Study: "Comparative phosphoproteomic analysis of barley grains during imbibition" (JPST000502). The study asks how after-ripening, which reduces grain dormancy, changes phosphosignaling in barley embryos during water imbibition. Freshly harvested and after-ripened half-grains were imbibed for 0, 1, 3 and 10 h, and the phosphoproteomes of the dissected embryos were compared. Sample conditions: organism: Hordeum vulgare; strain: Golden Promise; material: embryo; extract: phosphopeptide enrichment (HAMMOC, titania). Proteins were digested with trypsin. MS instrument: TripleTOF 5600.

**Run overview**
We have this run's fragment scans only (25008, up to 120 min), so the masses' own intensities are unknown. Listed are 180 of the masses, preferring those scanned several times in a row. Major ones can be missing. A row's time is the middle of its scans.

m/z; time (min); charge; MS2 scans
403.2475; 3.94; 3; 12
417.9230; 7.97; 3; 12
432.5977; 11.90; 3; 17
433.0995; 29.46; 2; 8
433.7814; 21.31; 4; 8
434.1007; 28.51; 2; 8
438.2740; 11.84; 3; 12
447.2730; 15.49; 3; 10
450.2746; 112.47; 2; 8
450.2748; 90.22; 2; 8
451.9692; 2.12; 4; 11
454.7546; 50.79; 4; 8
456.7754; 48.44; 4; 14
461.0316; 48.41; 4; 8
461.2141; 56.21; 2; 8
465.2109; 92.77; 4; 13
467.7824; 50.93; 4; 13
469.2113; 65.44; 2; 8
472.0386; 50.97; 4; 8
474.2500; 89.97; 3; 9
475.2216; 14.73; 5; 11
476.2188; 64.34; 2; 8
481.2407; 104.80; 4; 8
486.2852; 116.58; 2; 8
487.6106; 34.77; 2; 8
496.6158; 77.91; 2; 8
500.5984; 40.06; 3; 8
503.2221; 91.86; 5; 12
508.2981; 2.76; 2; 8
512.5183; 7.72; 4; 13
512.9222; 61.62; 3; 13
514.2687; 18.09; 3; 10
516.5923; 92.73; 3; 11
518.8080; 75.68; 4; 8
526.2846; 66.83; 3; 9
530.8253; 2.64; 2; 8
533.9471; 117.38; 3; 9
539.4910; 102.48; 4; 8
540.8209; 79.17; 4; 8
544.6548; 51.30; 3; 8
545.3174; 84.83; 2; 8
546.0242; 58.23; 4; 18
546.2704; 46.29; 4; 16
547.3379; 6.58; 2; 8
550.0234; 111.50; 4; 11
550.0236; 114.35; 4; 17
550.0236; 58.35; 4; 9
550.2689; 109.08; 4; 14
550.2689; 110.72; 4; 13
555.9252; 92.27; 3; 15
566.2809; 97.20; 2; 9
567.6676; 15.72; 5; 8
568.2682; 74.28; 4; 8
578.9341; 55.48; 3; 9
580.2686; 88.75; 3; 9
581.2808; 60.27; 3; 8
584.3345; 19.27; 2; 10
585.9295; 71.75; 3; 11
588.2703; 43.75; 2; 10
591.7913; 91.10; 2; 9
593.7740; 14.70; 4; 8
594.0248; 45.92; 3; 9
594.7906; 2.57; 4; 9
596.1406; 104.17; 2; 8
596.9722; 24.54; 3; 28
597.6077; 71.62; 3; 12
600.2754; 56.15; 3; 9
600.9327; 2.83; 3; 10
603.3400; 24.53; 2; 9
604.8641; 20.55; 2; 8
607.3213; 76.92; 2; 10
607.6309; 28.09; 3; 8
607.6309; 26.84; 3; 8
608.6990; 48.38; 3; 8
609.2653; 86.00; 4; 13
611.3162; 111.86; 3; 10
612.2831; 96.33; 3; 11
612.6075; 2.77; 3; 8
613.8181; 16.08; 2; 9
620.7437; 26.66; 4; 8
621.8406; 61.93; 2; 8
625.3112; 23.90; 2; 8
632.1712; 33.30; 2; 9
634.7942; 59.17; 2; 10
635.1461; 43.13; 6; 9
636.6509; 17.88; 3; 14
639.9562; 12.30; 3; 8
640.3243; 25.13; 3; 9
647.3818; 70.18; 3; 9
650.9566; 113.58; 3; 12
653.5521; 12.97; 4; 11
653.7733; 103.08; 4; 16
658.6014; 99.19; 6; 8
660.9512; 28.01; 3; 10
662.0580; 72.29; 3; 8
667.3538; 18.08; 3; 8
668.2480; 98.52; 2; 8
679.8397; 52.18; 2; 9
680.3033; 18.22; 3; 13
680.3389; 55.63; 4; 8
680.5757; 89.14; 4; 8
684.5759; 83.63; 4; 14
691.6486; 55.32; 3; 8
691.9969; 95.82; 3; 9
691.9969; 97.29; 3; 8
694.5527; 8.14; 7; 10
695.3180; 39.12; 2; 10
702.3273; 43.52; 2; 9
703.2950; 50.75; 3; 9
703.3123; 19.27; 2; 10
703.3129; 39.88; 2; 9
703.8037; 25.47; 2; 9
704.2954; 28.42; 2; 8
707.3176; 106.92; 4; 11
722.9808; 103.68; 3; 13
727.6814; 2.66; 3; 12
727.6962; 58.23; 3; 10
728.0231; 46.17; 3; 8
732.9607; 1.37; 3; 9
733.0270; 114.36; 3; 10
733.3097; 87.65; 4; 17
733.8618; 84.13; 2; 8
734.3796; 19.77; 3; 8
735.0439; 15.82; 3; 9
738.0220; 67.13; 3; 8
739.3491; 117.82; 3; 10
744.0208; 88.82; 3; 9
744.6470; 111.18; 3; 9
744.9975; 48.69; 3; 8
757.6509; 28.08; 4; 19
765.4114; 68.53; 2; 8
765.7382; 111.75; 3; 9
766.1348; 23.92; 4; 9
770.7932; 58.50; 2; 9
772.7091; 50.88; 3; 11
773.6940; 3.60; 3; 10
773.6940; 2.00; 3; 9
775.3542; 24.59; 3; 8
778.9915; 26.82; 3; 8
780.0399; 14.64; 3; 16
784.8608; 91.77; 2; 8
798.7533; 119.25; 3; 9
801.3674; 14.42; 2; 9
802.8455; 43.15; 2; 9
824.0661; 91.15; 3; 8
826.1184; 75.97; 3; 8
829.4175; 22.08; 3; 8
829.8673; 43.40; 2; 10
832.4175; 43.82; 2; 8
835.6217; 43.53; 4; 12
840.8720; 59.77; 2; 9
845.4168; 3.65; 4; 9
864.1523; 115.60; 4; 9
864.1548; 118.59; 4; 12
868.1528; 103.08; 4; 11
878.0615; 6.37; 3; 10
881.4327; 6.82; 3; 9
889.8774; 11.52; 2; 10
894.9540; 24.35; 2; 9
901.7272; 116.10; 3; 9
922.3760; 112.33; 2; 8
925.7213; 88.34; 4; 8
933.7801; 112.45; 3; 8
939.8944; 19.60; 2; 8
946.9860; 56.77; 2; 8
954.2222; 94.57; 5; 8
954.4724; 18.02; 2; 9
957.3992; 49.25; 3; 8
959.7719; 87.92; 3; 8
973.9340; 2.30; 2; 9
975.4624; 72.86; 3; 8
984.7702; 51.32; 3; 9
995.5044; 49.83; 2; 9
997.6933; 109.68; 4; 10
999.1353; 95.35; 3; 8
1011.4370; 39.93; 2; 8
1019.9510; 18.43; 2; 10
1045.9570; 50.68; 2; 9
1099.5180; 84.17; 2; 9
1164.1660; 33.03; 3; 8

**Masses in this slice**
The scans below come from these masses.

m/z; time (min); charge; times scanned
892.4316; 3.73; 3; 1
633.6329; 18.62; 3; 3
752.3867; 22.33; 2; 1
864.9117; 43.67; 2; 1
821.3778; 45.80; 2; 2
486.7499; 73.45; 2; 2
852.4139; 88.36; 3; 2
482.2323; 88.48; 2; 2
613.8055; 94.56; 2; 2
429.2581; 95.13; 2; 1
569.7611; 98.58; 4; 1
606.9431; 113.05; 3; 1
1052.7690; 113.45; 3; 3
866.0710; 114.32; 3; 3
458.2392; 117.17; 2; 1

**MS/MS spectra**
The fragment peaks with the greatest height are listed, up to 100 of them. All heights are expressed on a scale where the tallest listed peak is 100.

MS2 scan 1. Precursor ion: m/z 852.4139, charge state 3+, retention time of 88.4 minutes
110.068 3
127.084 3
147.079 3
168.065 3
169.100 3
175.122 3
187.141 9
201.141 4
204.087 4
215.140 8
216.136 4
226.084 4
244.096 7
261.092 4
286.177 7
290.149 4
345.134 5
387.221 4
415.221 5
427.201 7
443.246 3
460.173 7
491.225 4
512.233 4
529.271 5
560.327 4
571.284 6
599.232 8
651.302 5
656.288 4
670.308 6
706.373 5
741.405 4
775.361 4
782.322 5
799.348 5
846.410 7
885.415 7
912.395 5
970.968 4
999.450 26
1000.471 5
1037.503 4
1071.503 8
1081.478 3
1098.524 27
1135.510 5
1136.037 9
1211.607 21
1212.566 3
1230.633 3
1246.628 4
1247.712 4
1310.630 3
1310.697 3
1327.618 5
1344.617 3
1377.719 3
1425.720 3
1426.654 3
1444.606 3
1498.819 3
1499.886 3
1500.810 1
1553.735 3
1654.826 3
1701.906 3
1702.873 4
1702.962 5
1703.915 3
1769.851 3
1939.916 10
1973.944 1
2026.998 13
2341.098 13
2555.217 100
Proposed peptide: TLAENSGLDTQDVIVSLENEHDR
Reliability: confident
Identified fragments: [(175.12, "y1"), (187.14, "a2"), (215.14, "b2"), (226.08, "EN-H2O internal"), (244.10, "EN internal"), (286.18, "b3"), (290.15, "y2"), (415.22, "b4"), (427.20, "y3"), (460.17, "DTQD internal"), (491.23, "y8-H2O²⁺"), (512.23, "b5-NH3"), (529.27, "b5"), (656.29, "b7-NH3"), (799.35, "y6"), (846.41, "precursor-H2O³⁺"), (885.42, "y15²⁺"), (999.45, "y8"), (1081.48, "y9-NH3"), (1098.52, "y9"), (1135.51, "y20²⁺"), (1211.61, "y10"), (1327.62, "b13-NH3"), (1344.62, "b13"), (1425.72, "y12"), (1553.74, "y13"), (1654.83, "y14"), (1769.85, "y15"), (1939.92, "y17"), (2027.00, "y18"), (2341.10, "y21")]

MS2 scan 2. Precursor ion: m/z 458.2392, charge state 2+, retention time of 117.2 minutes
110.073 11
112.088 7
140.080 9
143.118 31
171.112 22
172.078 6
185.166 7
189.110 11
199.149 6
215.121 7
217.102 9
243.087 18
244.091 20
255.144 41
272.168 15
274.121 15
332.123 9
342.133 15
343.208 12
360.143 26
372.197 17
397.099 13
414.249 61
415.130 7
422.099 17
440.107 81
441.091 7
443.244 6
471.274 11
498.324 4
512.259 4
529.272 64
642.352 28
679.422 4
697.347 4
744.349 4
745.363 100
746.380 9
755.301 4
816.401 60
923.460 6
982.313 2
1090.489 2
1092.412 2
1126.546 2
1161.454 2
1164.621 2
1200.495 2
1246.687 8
Proposed peptide: VACLDAAPR
Reliability: confident
Identified fragments: [(112.09, "immonium R-NH3"), (143.12, "a2"), (171.11, "b2"), (217.10, "CL internal"), (255.14, "y2-NH3"), (272.17, "y2"), (274.12, "b3"), (343.21, "y3"), (414.25, "y4"), (529.27, "y5"), (642.35, "y6"), (745.36, "y7"), (816.40, "y8")]

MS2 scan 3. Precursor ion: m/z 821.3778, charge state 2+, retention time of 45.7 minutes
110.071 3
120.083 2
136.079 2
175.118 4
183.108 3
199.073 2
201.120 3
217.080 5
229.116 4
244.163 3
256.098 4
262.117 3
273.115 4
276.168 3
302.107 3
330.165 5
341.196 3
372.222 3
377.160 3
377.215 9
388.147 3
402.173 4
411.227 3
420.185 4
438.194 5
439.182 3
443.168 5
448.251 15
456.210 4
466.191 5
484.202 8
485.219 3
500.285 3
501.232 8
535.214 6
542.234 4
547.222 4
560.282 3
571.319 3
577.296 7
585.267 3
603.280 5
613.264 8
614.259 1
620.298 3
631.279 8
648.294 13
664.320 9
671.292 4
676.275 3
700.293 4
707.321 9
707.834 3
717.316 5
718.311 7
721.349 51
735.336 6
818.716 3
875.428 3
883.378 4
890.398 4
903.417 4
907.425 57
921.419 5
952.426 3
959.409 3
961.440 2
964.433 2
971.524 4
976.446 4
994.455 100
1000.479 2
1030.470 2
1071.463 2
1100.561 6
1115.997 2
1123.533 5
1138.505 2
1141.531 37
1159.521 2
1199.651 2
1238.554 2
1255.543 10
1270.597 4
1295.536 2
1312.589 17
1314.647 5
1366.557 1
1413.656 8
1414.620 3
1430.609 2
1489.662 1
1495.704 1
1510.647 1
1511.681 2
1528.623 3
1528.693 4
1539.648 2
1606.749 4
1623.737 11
Proposed peptide: LDTGNFSWGSEATTR
Reliability: confident
Identified fragments: [(120.08, "immonium F"), (175.12, "y1"), (199.07, "DT-H2O internal"), (201.12, "a2"), (217.08, "DT internal"), (229.12, "b2"), (262.12, "NF internal"), (276.17, "y2"), (330.17, "b3"), (377.22, "y3"), (388.15, "DTGN internal"), (420.19, "TGNF internal"), (448.25, "y4"), (484.20, "b5-NH3"), (501.23, "b5"), (577.30, "y5"), (631.28, "b6-NH3"), (648.29, "b6"), (664.32, "y6"), (707.32, "y13²⁺"), (717.32, "b7-H2O"), (718.31, "b7-NH3"), (721.35, "y7"), (735.34, "b7"), (890.40, "y8-NH3"), (903.42, "b8-H2O"), (907.43, "y8"), (921.42, "b8"), (976.45, "y9-H2O"), (994.46, "y9"), (1123.53, "y10-H2O"), (1141.53, "y10"), (1238.55, "y11-NH3"), (1312.59, "y12"), (1413.66, "y13"), (1510.65, "y14-H2O"), (1528.69, "y14")]

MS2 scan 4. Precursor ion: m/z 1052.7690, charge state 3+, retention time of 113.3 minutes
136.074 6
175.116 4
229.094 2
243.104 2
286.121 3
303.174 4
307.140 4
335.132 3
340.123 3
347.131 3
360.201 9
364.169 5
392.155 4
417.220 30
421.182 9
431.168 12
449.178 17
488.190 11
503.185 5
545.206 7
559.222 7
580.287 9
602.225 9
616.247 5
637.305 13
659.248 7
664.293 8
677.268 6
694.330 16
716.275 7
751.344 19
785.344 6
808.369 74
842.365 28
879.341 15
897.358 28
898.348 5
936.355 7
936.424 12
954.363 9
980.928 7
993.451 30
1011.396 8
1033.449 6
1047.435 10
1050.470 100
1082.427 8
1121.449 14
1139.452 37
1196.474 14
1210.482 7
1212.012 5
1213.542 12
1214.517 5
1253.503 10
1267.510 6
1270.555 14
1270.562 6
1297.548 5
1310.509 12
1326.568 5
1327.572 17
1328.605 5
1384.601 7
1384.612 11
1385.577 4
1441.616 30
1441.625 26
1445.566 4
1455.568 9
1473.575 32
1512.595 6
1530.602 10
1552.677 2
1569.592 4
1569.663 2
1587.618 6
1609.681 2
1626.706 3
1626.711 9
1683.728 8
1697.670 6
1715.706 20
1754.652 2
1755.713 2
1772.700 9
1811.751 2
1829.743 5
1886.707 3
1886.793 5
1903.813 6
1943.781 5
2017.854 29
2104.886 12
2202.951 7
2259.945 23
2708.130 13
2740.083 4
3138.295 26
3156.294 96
Proposed peptide: GGGGGYGGGGGYGGQGGGYGGQGGGGYGGQGGGGYGGQR
Reliability: confident
Identified fragments: [(136.07, "immonium Y"), (175.12, "y1"), (229.09, "b4"), (303.17, "y2"), (360.20, "y3"), (417.22, "y4"), (421.18, "a6"), (431.17, "b6-H2O"), (449.18, "b6"), (488.19, "b7-H2O"), (545.21, "b8-H2O"), (580.29, "y5"), (602.23, "b9-H2O"), (637.31, "y6"), (659.25, "b10-H2O"), (664.29, "y15²⁺"), (677.27, "b10"), (694.33, "y7"), (716.28, "b11-H2O"), (751.34, "y8"), (785.34, "y18²⁺"), (808.37, "y9"), (842.37, "y20²⁺"), (879.34, "b12-H2O"), (897.36, "b12"), (936.36, "b13-H2O"), (936.42, "y10"), (954.36, "b13"), (980.93, "y23²⁺"), (993.45, "y11"), (1011.40, "b14"), (1033.45, "y12-NH3"), (1050.47, "y12"), (1121.45, "b15-H2O"), (1139.45, "b15"), (1196.47, "b16"), (1212.01, "y28²⁺"), (1213.54, "y13"), (1253.50, "b17"), (1270.56, "y14"), (1297.55, "y31²⁺"), (1310.51, "b18"), (1327.57, "y15"), (1384.60, "y16"), (1441.62, "y17"), (1455.57, "b19-H2O"), (1473.58, "b19"), (1512.60, "b20-H2O"), (1530.60, "b20"), (1552.68, "y18-NH3"), (1569.59, "b21-H2O"), (1569.66, "y18"), (1587.62, "b21"), (1609.68, "y19-NH3"), (1626.71, "y19"), (1683.73, "y20"), (1697.67, "b22-H2O"), (1715.71, "b22"), (1772.70, "b23"), (1829.74, "b24"), (1886.79, "y22-NH3"), (1903.81, "y22"), (1943.78, "b26"), (2017.85, "y24"), (2202.95, "y26"), (2259.95, "y27"), (2708.13, "y33"), (2740.08, "b35"), (3156.29, "precursor")]

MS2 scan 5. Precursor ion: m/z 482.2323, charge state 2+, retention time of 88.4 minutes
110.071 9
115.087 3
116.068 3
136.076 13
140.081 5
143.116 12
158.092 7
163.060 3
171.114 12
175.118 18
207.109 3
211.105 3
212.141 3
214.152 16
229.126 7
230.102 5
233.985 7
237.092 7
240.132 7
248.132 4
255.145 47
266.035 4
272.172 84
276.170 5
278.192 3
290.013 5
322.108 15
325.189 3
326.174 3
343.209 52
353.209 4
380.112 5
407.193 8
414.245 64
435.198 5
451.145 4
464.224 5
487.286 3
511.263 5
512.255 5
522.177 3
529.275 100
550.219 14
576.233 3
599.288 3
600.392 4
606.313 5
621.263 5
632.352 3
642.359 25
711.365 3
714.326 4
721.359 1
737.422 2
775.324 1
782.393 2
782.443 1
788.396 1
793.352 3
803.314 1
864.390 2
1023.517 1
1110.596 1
Compared with scan 2, this peptide measures about 47.99 Da heavier. Shared peaks include that scan's b2, y2, y3, y4, y5 and y6. Moved by the same mass: that scan's b3 to 322.11, y7 to 793.35, y8 to 864.39.
Proposed peptide: VAC[+47.9847]LDAAPR
Reliability: fairly confident
Identified fragments: [(143.12, "a2"), (158.09, "y1-NH3"), (171.11, "b2"), (175.12, "y1"), (255.15, "y2-NH3"), (272.17, "y2"), (322.11, "b3"), (343.21, "y3"), (380.11, "C[+47.9847]LD internal"), (414.25, "y4"), (511.26, "y5-H2O"), (529.28, "y5"), (550.22, "b5"), (621.26, "b6"), (642.36, "y6"), (793.35, "y7"), (864.39, "y8")]

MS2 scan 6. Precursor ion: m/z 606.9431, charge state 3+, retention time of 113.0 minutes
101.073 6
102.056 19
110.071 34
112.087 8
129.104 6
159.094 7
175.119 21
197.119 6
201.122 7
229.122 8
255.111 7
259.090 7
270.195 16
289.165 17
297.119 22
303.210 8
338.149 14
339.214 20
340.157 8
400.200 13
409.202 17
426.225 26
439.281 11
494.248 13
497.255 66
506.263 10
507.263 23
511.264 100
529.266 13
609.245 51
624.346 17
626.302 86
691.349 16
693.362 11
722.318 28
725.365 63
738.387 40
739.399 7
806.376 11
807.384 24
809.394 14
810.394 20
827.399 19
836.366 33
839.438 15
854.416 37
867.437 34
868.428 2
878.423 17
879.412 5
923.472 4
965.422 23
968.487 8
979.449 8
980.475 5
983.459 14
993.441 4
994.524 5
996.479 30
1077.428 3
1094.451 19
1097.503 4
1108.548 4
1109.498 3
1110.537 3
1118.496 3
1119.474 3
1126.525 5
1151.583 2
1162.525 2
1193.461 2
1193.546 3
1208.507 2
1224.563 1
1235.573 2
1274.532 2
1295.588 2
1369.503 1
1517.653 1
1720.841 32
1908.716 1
Proposed peptide: RIS[+79.9663]GDINEEVEAHNR
Reliability: confident
Identified fragments: [(102.06, "immonium E"), (110.07, "immonium H"), (112.09, "immonium R-NH3"), (175.12, "y1"), (201.12, "DI-CO internal"), (229.12, "DI internal"), (270.20, "b2"), (289.17, "y2"), (338.15, "EAH internal"), (339.21, "b3-H3PO4"), (409.20, "a3"), (426.23, "y3"), (497.26, "y4"), (511.26, "b5-H3PO4"), (609.25, "b5"), (624.35, "b6-H3PO4"), (626.30, "y5"), (722.32, "b6"), (725.37, "y6"), (738.39, "b7-H3PO4"), (836.37, "b7"), (854.42, "y7"), (867.44, "b8-H3PO4"), (965.42, "b8"), (983.46, "y8"), (996.48, "b9-H3PO4"), (1077.43, "b9-NH3"), (1094.45, "b9"), (1097.50, "y9"), (1193.55, "y10-NH3"), (1224.56, "b11-H3PO4")]

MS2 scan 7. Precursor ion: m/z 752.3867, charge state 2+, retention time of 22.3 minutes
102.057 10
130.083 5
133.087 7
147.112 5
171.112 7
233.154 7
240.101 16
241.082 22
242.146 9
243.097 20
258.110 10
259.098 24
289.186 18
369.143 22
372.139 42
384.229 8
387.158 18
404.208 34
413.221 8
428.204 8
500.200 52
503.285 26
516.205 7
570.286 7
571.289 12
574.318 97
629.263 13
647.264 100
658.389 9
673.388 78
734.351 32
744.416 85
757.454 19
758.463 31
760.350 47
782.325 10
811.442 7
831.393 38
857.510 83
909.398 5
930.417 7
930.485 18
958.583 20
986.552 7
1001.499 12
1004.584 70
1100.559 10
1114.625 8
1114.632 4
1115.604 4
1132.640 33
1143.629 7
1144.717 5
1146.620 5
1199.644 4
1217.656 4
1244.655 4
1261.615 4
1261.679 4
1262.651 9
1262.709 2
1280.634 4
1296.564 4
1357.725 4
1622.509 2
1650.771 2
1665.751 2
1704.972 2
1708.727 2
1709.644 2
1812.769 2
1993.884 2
Proposed peptide: [+42.0106]-AEEQFLAVAVDAAK
Reliability: confident
Identified fragments: [(147.11, "y1"), (171.11, "AV internal"), (243.10, "b2"), (258.11, "EQ internal"), (289.19, "y3"), (372.14, "b3"), (404.21, "y4"), (500.20, "b4"), (503.29, "y5"), (574.32, "y6"), (629.26, "b5-H2O"), (647.26, "b5"), (673.39, "y7"), (744.42, "y8"), (760.35, "b6"), (831.39, "b7"), (857.51, "y9"), (986.55, "y10-H2O"), (1001.50, "b9"), (1004.58, "y10"), (1100.56, "b10"), (1114.63, "y11-H2O"), (1115.60, "y11-NH3"), (1132.64, "y11"), (1244.66, "y12-NH3"), (1261.68, "y12")]

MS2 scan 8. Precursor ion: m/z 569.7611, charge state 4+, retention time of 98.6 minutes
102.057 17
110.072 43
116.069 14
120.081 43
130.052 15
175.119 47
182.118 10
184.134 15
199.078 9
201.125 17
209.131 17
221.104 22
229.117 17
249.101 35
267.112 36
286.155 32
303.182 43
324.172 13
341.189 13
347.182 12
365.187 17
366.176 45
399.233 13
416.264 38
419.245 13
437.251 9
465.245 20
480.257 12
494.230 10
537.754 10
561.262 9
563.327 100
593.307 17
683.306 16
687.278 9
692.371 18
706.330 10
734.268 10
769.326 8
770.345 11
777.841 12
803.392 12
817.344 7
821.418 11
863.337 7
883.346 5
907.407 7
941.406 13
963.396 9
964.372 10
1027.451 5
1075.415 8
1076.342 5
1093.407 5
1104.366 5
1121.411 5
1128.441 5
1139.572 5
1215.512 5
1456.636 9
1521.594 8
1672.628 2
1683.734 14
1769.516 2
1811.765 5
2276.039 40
Proposed peptide: VEHVQPSRC[+305.0682]NEEFLQR
Reliability: fairly confident
Identified fragments: [(110.07, "immonium H"), (120.08, "immonium F"), (175.12, "y1"), (201.13, "a2"), (229.12, "b2"), (286.16, "y2-NH3"), (303.18, "y2"), (366.18, "b3"), (399.23, "y3-NH3"), (416.26, "y3"), (437.25, "a4"), (465.25, "b4"), (563.33, "y4"), (593.31, "b5"), (683.31, "y14³⁺"), (692.37, "y5"), (803.39, "y6-H2O"), (821.42, "y6"), (1683.73, "y11"), (1811.77, "y12")]

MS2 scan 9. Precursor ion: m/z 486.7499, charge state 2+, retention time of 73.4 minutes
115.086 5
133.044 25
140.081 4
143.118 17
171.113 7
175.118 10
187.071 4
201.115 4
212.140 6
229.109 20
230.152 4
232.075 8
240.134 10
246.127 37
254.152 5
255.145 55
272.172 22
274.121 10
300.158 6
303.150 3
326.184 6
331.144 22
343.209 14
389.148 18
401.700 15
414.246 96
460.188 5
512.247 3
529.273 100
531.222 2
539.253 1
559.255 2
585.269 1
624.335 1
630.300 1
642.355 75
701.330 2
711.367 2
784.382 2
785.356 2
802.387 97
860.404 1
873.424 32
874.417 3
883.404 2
Compared with scan 2, the neutral mass is about 57.02 Da heavier. Recurring here: that scan's b2, y2, y3, y4, y5 and y6. Shifted by that mass: scan 2's b3 to 331.14, y7 to 802.39, y8 to 873.42.
Proposed peptide: VAC[+57.0215]LDAAPR
Reliability: confident
Identified fragments: [(133.04, "immonium C(cam)"), (143.12, "a2"), (171.11, "b2"), (175.12, "y1"), (187.07, "DA internal"), (232.08, "AC[+57.0215] internal"), (240.13, "AAP internal"), (246.13, "C[+57.0215]L-CO internal"), (255.15, "y2-NH3"), (272.17, "y2"), (274.12, "C[+57.0215]L internal"), (300.16, "LDA internal"), (303.15, "a3"), (326.18, "y3-NH3"), (331.14, "b3"), (343.21, "y3"), (389.15, "C[+57.0215]LD internal"), (401.70, "y7²⁺"), (414.25, "y4"), (460.19, "AC[+57.0215]LD internal"), (512.25, "y5-NH3"), (529.27, "y5"), (559.26, "b5"), (642.36, "y6"), (701.33, "b7"), (784.38, "y7-H2O"), (785.36, "y7-NH3"), (802.39, "y7"), (873.42, "y8")]

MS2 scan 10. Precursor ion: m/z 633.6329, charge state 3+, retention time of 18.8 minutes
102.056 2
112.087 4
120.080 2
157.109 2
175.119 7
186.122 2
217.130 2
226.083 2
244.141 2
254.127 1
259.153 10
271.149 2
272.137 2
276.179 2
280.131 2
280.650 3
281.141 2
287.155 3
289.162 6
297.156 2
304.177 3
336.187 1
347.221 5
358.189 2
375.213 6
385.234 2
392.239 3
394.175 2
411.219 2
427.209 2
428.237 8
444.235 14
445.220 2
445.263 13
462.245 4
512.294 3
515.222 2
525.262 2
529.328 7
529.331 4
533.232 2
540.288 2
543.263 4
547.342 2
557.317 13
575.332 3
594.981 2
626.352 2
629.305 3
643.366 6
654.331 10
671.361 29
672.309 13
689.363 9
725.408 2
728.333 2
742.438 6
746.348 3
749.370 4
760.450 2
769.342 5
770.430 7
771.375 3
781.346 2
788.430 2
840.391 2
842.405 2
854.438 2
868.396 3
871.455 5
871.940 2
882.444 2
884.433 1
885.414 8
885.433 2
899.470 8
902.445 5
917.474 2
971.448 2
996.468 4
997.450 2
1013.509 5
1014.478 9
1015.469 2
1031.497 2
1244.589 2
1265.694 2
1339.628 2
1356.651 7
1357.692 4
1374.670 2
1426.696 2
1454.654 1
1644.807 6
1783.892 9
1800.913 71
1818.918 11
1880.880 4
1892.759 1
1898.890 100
Proposed peptide: RFAS[+79.9663]INVENVEDNRR
Reliability: confident
Identified fragments: [(102.06, "immonium E"), (112.09, "immonium R-NH3"), (120.08, "immonium F"), (157.11, "y1-H2O"), (175.12, "y1"), (272.14, "y4-NH3²⁺"), (276.18, "a2"), (280.65, "y4²⁺"), (287.16, "b2-NH3"), (304.18, "b2"), (336.19, "b6-H3PO4²⁺"), (347.22, "a3"), (358.19, "b3-NH3"), (375.21, "b3"), (428.24, "y3-NH3"), (444.24, "b4-H3PO4"), (445.26, "y3"), (515.22, "EDNR internal"), (543.26, "y4-NH3"), (557.32, "b5-H3PO4"), (671.36, "b6-H3PO4"), (672.31, "y5-NH3"), (749.37, "y13-H3PO4²⁺"), (769.34, "b6"), (770.43, "b7-H3PO4"), (771.38, "y6-NH3"), (868.40, "b7"), (884.43, "y7-H2O"), (885.41, "y7-NH3"), (885.43, "y7-H2O 13C"), (899.47, "b8-H3PO4"), (902.45, "y7"), (997.45, "b8"), (1013.51, "b9-H3PO4"), (1014.48, "y8-NH3"), (1031.50, "y8"), (1244.59, "y10"), (1339.63, "b11"), (1356.65, "b12-H3PO4"), (1357.69, "y11"), (1426.70, "y12-H3PO4"), (1454.65, "b12"), (1644.81, "y14-H3PO4"), (1898.89, "precursor")]

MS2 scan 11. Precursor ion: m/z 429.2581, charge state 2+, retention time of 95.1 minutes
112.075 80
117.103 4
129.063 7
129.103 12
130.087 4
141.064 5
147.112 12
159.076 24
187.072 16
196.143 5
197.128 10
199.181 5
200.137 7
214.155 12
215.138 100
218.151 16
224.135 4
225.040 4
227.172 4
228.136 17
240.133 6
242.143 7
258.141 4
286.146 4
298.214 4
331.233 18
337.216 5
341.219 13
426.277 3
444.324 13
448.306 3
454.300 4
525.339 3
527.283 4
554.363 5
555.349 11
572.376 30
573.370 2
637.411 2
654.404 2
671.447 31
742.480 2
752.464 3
Proposed peptide: DAVQIIAK
Reliability: confident
Identified fragments: [(129.10, "y1-H2O"), (130.09, "y1-NH3"), (147.11, "y1"), (159.08, "a2"), (187.07, "b2"), (218.15, "y2"), (258.14, "a3"), (298.21, "IIA internal"), (331.23, "y3"), (341.22, "VQI internal"), (444.32, "y4"), (454.30, "VQII internal"), (527.28, "b5"), (555.35, "y5-NH3"), (572.38, "y5"), (671.45, "y6"), (742.48, "y7")]

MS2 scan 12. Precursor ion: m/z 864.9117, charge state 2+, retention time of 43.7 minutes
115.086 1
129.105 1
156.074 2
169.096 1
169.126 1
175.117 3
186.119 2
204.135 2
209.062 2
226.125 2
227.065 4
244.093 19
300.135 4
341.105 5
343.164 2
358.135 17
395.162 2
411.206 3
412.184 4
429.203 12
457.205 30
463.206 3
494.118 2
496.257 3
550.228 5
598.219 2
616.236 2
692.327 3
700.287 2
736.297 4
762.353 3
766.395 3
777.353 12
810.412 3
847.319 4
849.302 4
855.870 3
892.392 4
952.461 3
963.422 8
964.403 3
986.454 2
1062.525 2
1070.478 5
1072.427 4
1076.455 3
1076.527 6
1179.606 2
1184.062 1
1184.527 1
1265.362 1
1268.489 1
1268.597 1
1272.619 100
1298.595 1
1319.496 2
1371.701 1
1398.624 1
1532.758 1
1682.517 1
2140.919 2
Proposed peptide: DQNVPVIADGGISYSGH
Reliability: confident
Identified fragments: [(156.07, "y1"), (227.07, "b2-NH3"), (244.09, "b2"), (300.14, "y3"), (341.11, "b3-NH3"), (343.16, "DGGI internal"), (358.14, "b3"), (457.21, "b4"), (550.23, "y5"), (766.40, "b7"), (777.35, "y8"), (892.39, "y9"), (952.46, "b9"), (963.42, "y10"), (1179.61, "b12"), (1272.62, "y13"), (1371.70, "y14")]

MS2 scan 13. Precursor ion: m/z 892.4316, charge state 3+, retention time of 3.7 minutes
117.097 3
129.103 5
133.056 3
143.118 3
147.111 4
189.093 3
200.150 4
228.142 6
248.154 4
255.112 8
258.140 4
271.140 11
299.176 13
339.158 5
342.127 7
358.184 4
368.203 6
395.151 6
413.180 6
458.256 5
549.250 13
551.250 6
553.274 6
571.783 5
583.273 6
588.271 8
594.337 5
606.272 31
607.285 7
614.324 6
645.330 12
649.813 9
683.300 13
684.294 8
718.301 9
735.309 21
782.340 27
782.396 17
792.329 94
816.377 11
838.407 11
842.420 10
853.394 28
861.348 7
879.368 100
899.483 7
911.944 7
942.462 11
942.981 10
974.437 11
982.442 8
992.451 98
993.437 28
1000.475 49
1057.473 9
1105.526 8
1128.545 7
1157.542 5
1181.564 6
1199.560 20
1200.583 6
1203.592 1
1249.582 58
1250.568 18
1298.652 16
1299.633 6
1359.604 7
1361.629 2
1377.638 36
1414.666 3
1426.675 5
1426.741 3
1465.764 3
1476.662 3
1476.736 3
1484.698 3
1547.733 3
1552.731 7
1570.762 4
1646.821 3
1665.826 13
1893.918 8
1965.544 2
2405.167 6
Proposed peptide: GVNPDEAVAFGAAVQGSILSGEGGDETK
Reliability: confident
Identified fragments: [(129.10, "a2"), (147.11, "y1"), (271.14, "b3"), (342.13, "PDE internal"), (549.25, "y5"), (553.27, "y11²⁺"), (583.27, "PDEAVA internal"), (588.27, "y6-H2O"), (606.27, "y6"), (683.30, "b7"), (718.30, "y7-NH3"), (735.31, "y7"), (792.33, "y8"), (838.41, "y18²⁺"), (853.39, "b9"), (861.35, "y9-H2O"), (879.37, "y9"), (911.94, "y19²⁺"), (974.44, "y10-H2O"), (992.45, "y10"), (1000.48, "b10"), (1105.53, "y11"), (1128.55, "b12"), (1181.56, "b13-H2O"), (1199.56, "b13"), (1249.58, "y13"), (1298.65, "b14"), (1377.64, "y14"), (1426.68, "b15"), (1476.74, "y15"), (1547.73, "y16"), (1552.73, "b17-H2O"), (1570.76, "b17"), (1665.83, "b18-H2O"), (1893.92, "y20"), (2405.17, "y25")]

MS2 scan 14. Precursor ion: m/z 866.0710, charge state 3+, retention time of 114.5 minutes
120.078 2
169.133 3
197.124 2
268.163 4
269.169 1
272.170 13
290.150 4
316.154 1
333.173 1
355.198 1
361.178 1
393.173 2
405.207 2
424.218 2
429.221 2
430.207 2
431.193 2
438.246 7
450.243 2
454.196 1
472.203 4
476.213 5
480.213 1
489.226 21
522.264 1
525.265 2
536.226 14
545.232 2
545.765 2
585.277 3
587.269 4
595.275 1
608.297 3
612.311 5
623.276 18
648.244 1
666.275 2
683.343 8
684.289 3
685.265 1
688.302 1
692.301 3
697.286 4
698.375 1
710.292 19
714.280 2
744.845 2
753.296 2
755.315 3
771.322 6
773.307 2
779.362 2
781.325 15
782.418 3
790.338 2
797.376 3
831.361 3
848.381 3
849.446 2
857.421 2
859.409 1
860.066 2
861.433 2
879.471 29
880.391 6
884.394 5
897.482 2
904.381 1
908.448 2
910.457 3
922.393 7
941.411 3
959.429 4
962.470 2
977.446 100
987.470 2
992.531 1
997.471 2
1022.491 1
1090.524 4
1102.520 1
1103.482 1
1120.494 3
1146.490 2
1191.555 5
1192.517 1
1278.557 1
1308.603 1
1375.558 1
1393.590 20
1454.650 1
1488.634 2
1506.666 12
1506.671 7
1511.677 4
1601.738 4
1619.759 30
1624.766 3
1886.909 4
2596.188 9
Proposed peptide: FAAADFSPDPTASDLLPVASSPS[+79.9663]PR
Reliability: confident
Identified fragments: [(268.16, "PVA internal"), (272.17, "y2"), (290.15, "b3"), (355.20, "PVAS internal"), (438.25, "y4-H3PO4"), (472.20, "PTASD internal"), (476.21, "b5"), (489.23, "y9²⁺"), (536.23, "y4"), (545.77, "y10²⁺"), (612.31, "y6-H3PO4"), (623.28, "b6"), (683.34, "y7-H3PO4"), (692.30, "b7-H2O"), (710.29, "y6"), (781.33, "y7"), (782.42, "y8-H3PO4"), (860.07, "precursor-H2O³⁺"), (879.47, "y9-H3PO4"), (880.39, "y8"), (904.38, "b9-H2O"), (922.39, "b9"), (959.43, "y9-H2O"), (977.45, "y9"), (987.47, "y19²⁺"), (1090.52, "y10"), (1120.49, "b11"), (1278.56, "b13"), (1393.59, "b14"), (1506.67, "b15"), (1601.74, "b16-H2O"), (1619.76, "b16"), (1886.91, "b19"), (2596.19, "precursor")]

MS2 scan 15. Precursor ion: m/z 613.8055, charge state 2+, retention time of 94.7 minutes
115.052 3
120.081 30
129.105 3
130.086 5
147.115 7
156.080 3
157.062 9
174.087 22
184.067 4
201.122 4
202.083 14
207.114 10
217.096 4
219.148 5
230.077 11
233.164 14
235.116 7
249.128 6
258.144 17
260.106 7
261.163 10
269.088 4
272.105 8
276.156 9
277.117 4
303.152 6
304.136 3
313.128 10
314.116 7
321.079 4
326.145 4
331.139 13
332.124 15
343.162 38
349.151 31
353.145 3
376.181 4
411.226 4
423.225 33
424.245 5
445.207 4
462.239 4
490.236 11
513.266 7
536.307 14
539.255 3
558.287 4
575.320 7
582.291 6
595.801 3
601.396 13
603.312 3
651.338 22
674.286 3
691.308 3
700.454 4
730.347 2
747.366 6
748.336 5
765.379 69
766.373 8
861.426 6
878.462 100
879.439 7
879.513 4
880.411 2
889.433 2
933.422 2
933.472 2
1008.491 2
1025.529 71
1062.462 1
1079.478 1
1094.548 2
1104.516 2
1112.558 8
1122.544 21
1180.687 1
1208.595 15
Proposed peptide: NSFINDIFEK
Reliability: confident
Identified fragments: [(120.08, "immonium F"), (130.09, "y1-NH3"), (147.12, "y1"), (174.09, "a2"), (202.08, "b2"), (230.08, "ND internal"), (258.14, "y2-H2O"), (276.16, "y2"), (277.12, "FE internal"), (331.14, "b3-H2O"), (332.12, "b3-NH3"), (343.16, "IND internal"), (349.15, "b3"), (423.23, "y3"), (445.21, "b4-NH3"), (462.24, "b4"), (513.27, "y8²⁺"), (536.31, "y4"), (651.34, "y5"), (674.29, "b6-NH3"), (691.31, "b6"), (747.37, "y6-H2O"), (765.38, "y6"), (861.43, "y7-NH3"), (878.46, "y7"), (1008.49, "y8-NH3"), (1025.53, "y8"), (1094.55, "y9-H2O"), (1112.56, "y9")]

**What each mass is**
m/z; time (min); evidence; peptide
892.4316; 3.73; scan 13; GVNPDEAVAFGAAVQGSILSGEGGDETK
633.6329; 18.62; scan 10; RFAS[+79.9663]INVENVEDNRR
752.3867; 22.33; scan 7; [+42.0106]-AEEQFLAVAVDAAK
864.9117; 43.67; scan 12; DQNVPVIADGGISYSGH
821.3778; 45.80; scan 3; LDTGNFSWGSEATTR
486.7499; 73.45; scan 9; VAC[+57.0215]LDAAPR
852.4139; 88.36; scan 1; TLAENSGLDTQDVIVSLENEHDR
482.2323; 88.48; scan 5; VAC[+47.9847]LDAAPR
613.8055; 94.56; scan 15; NSFINDIFEK
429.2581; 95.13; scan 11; DAVQIIAK
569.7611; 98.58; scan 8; VEHVQPSRC[+305.0682]NEEFLQR
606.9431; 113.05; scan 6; RIS[+79.9663]GDINEEVEAHNR
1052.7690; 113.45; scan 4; GGGGGYGGGGGYGGQGGGYGGQGGGGYGGQGGGGYGGQR
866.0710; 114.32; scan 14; FAAADFSPDPTASDLLPVASSPS[+79.9663]PR
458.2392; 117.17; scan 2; VACLDAAPR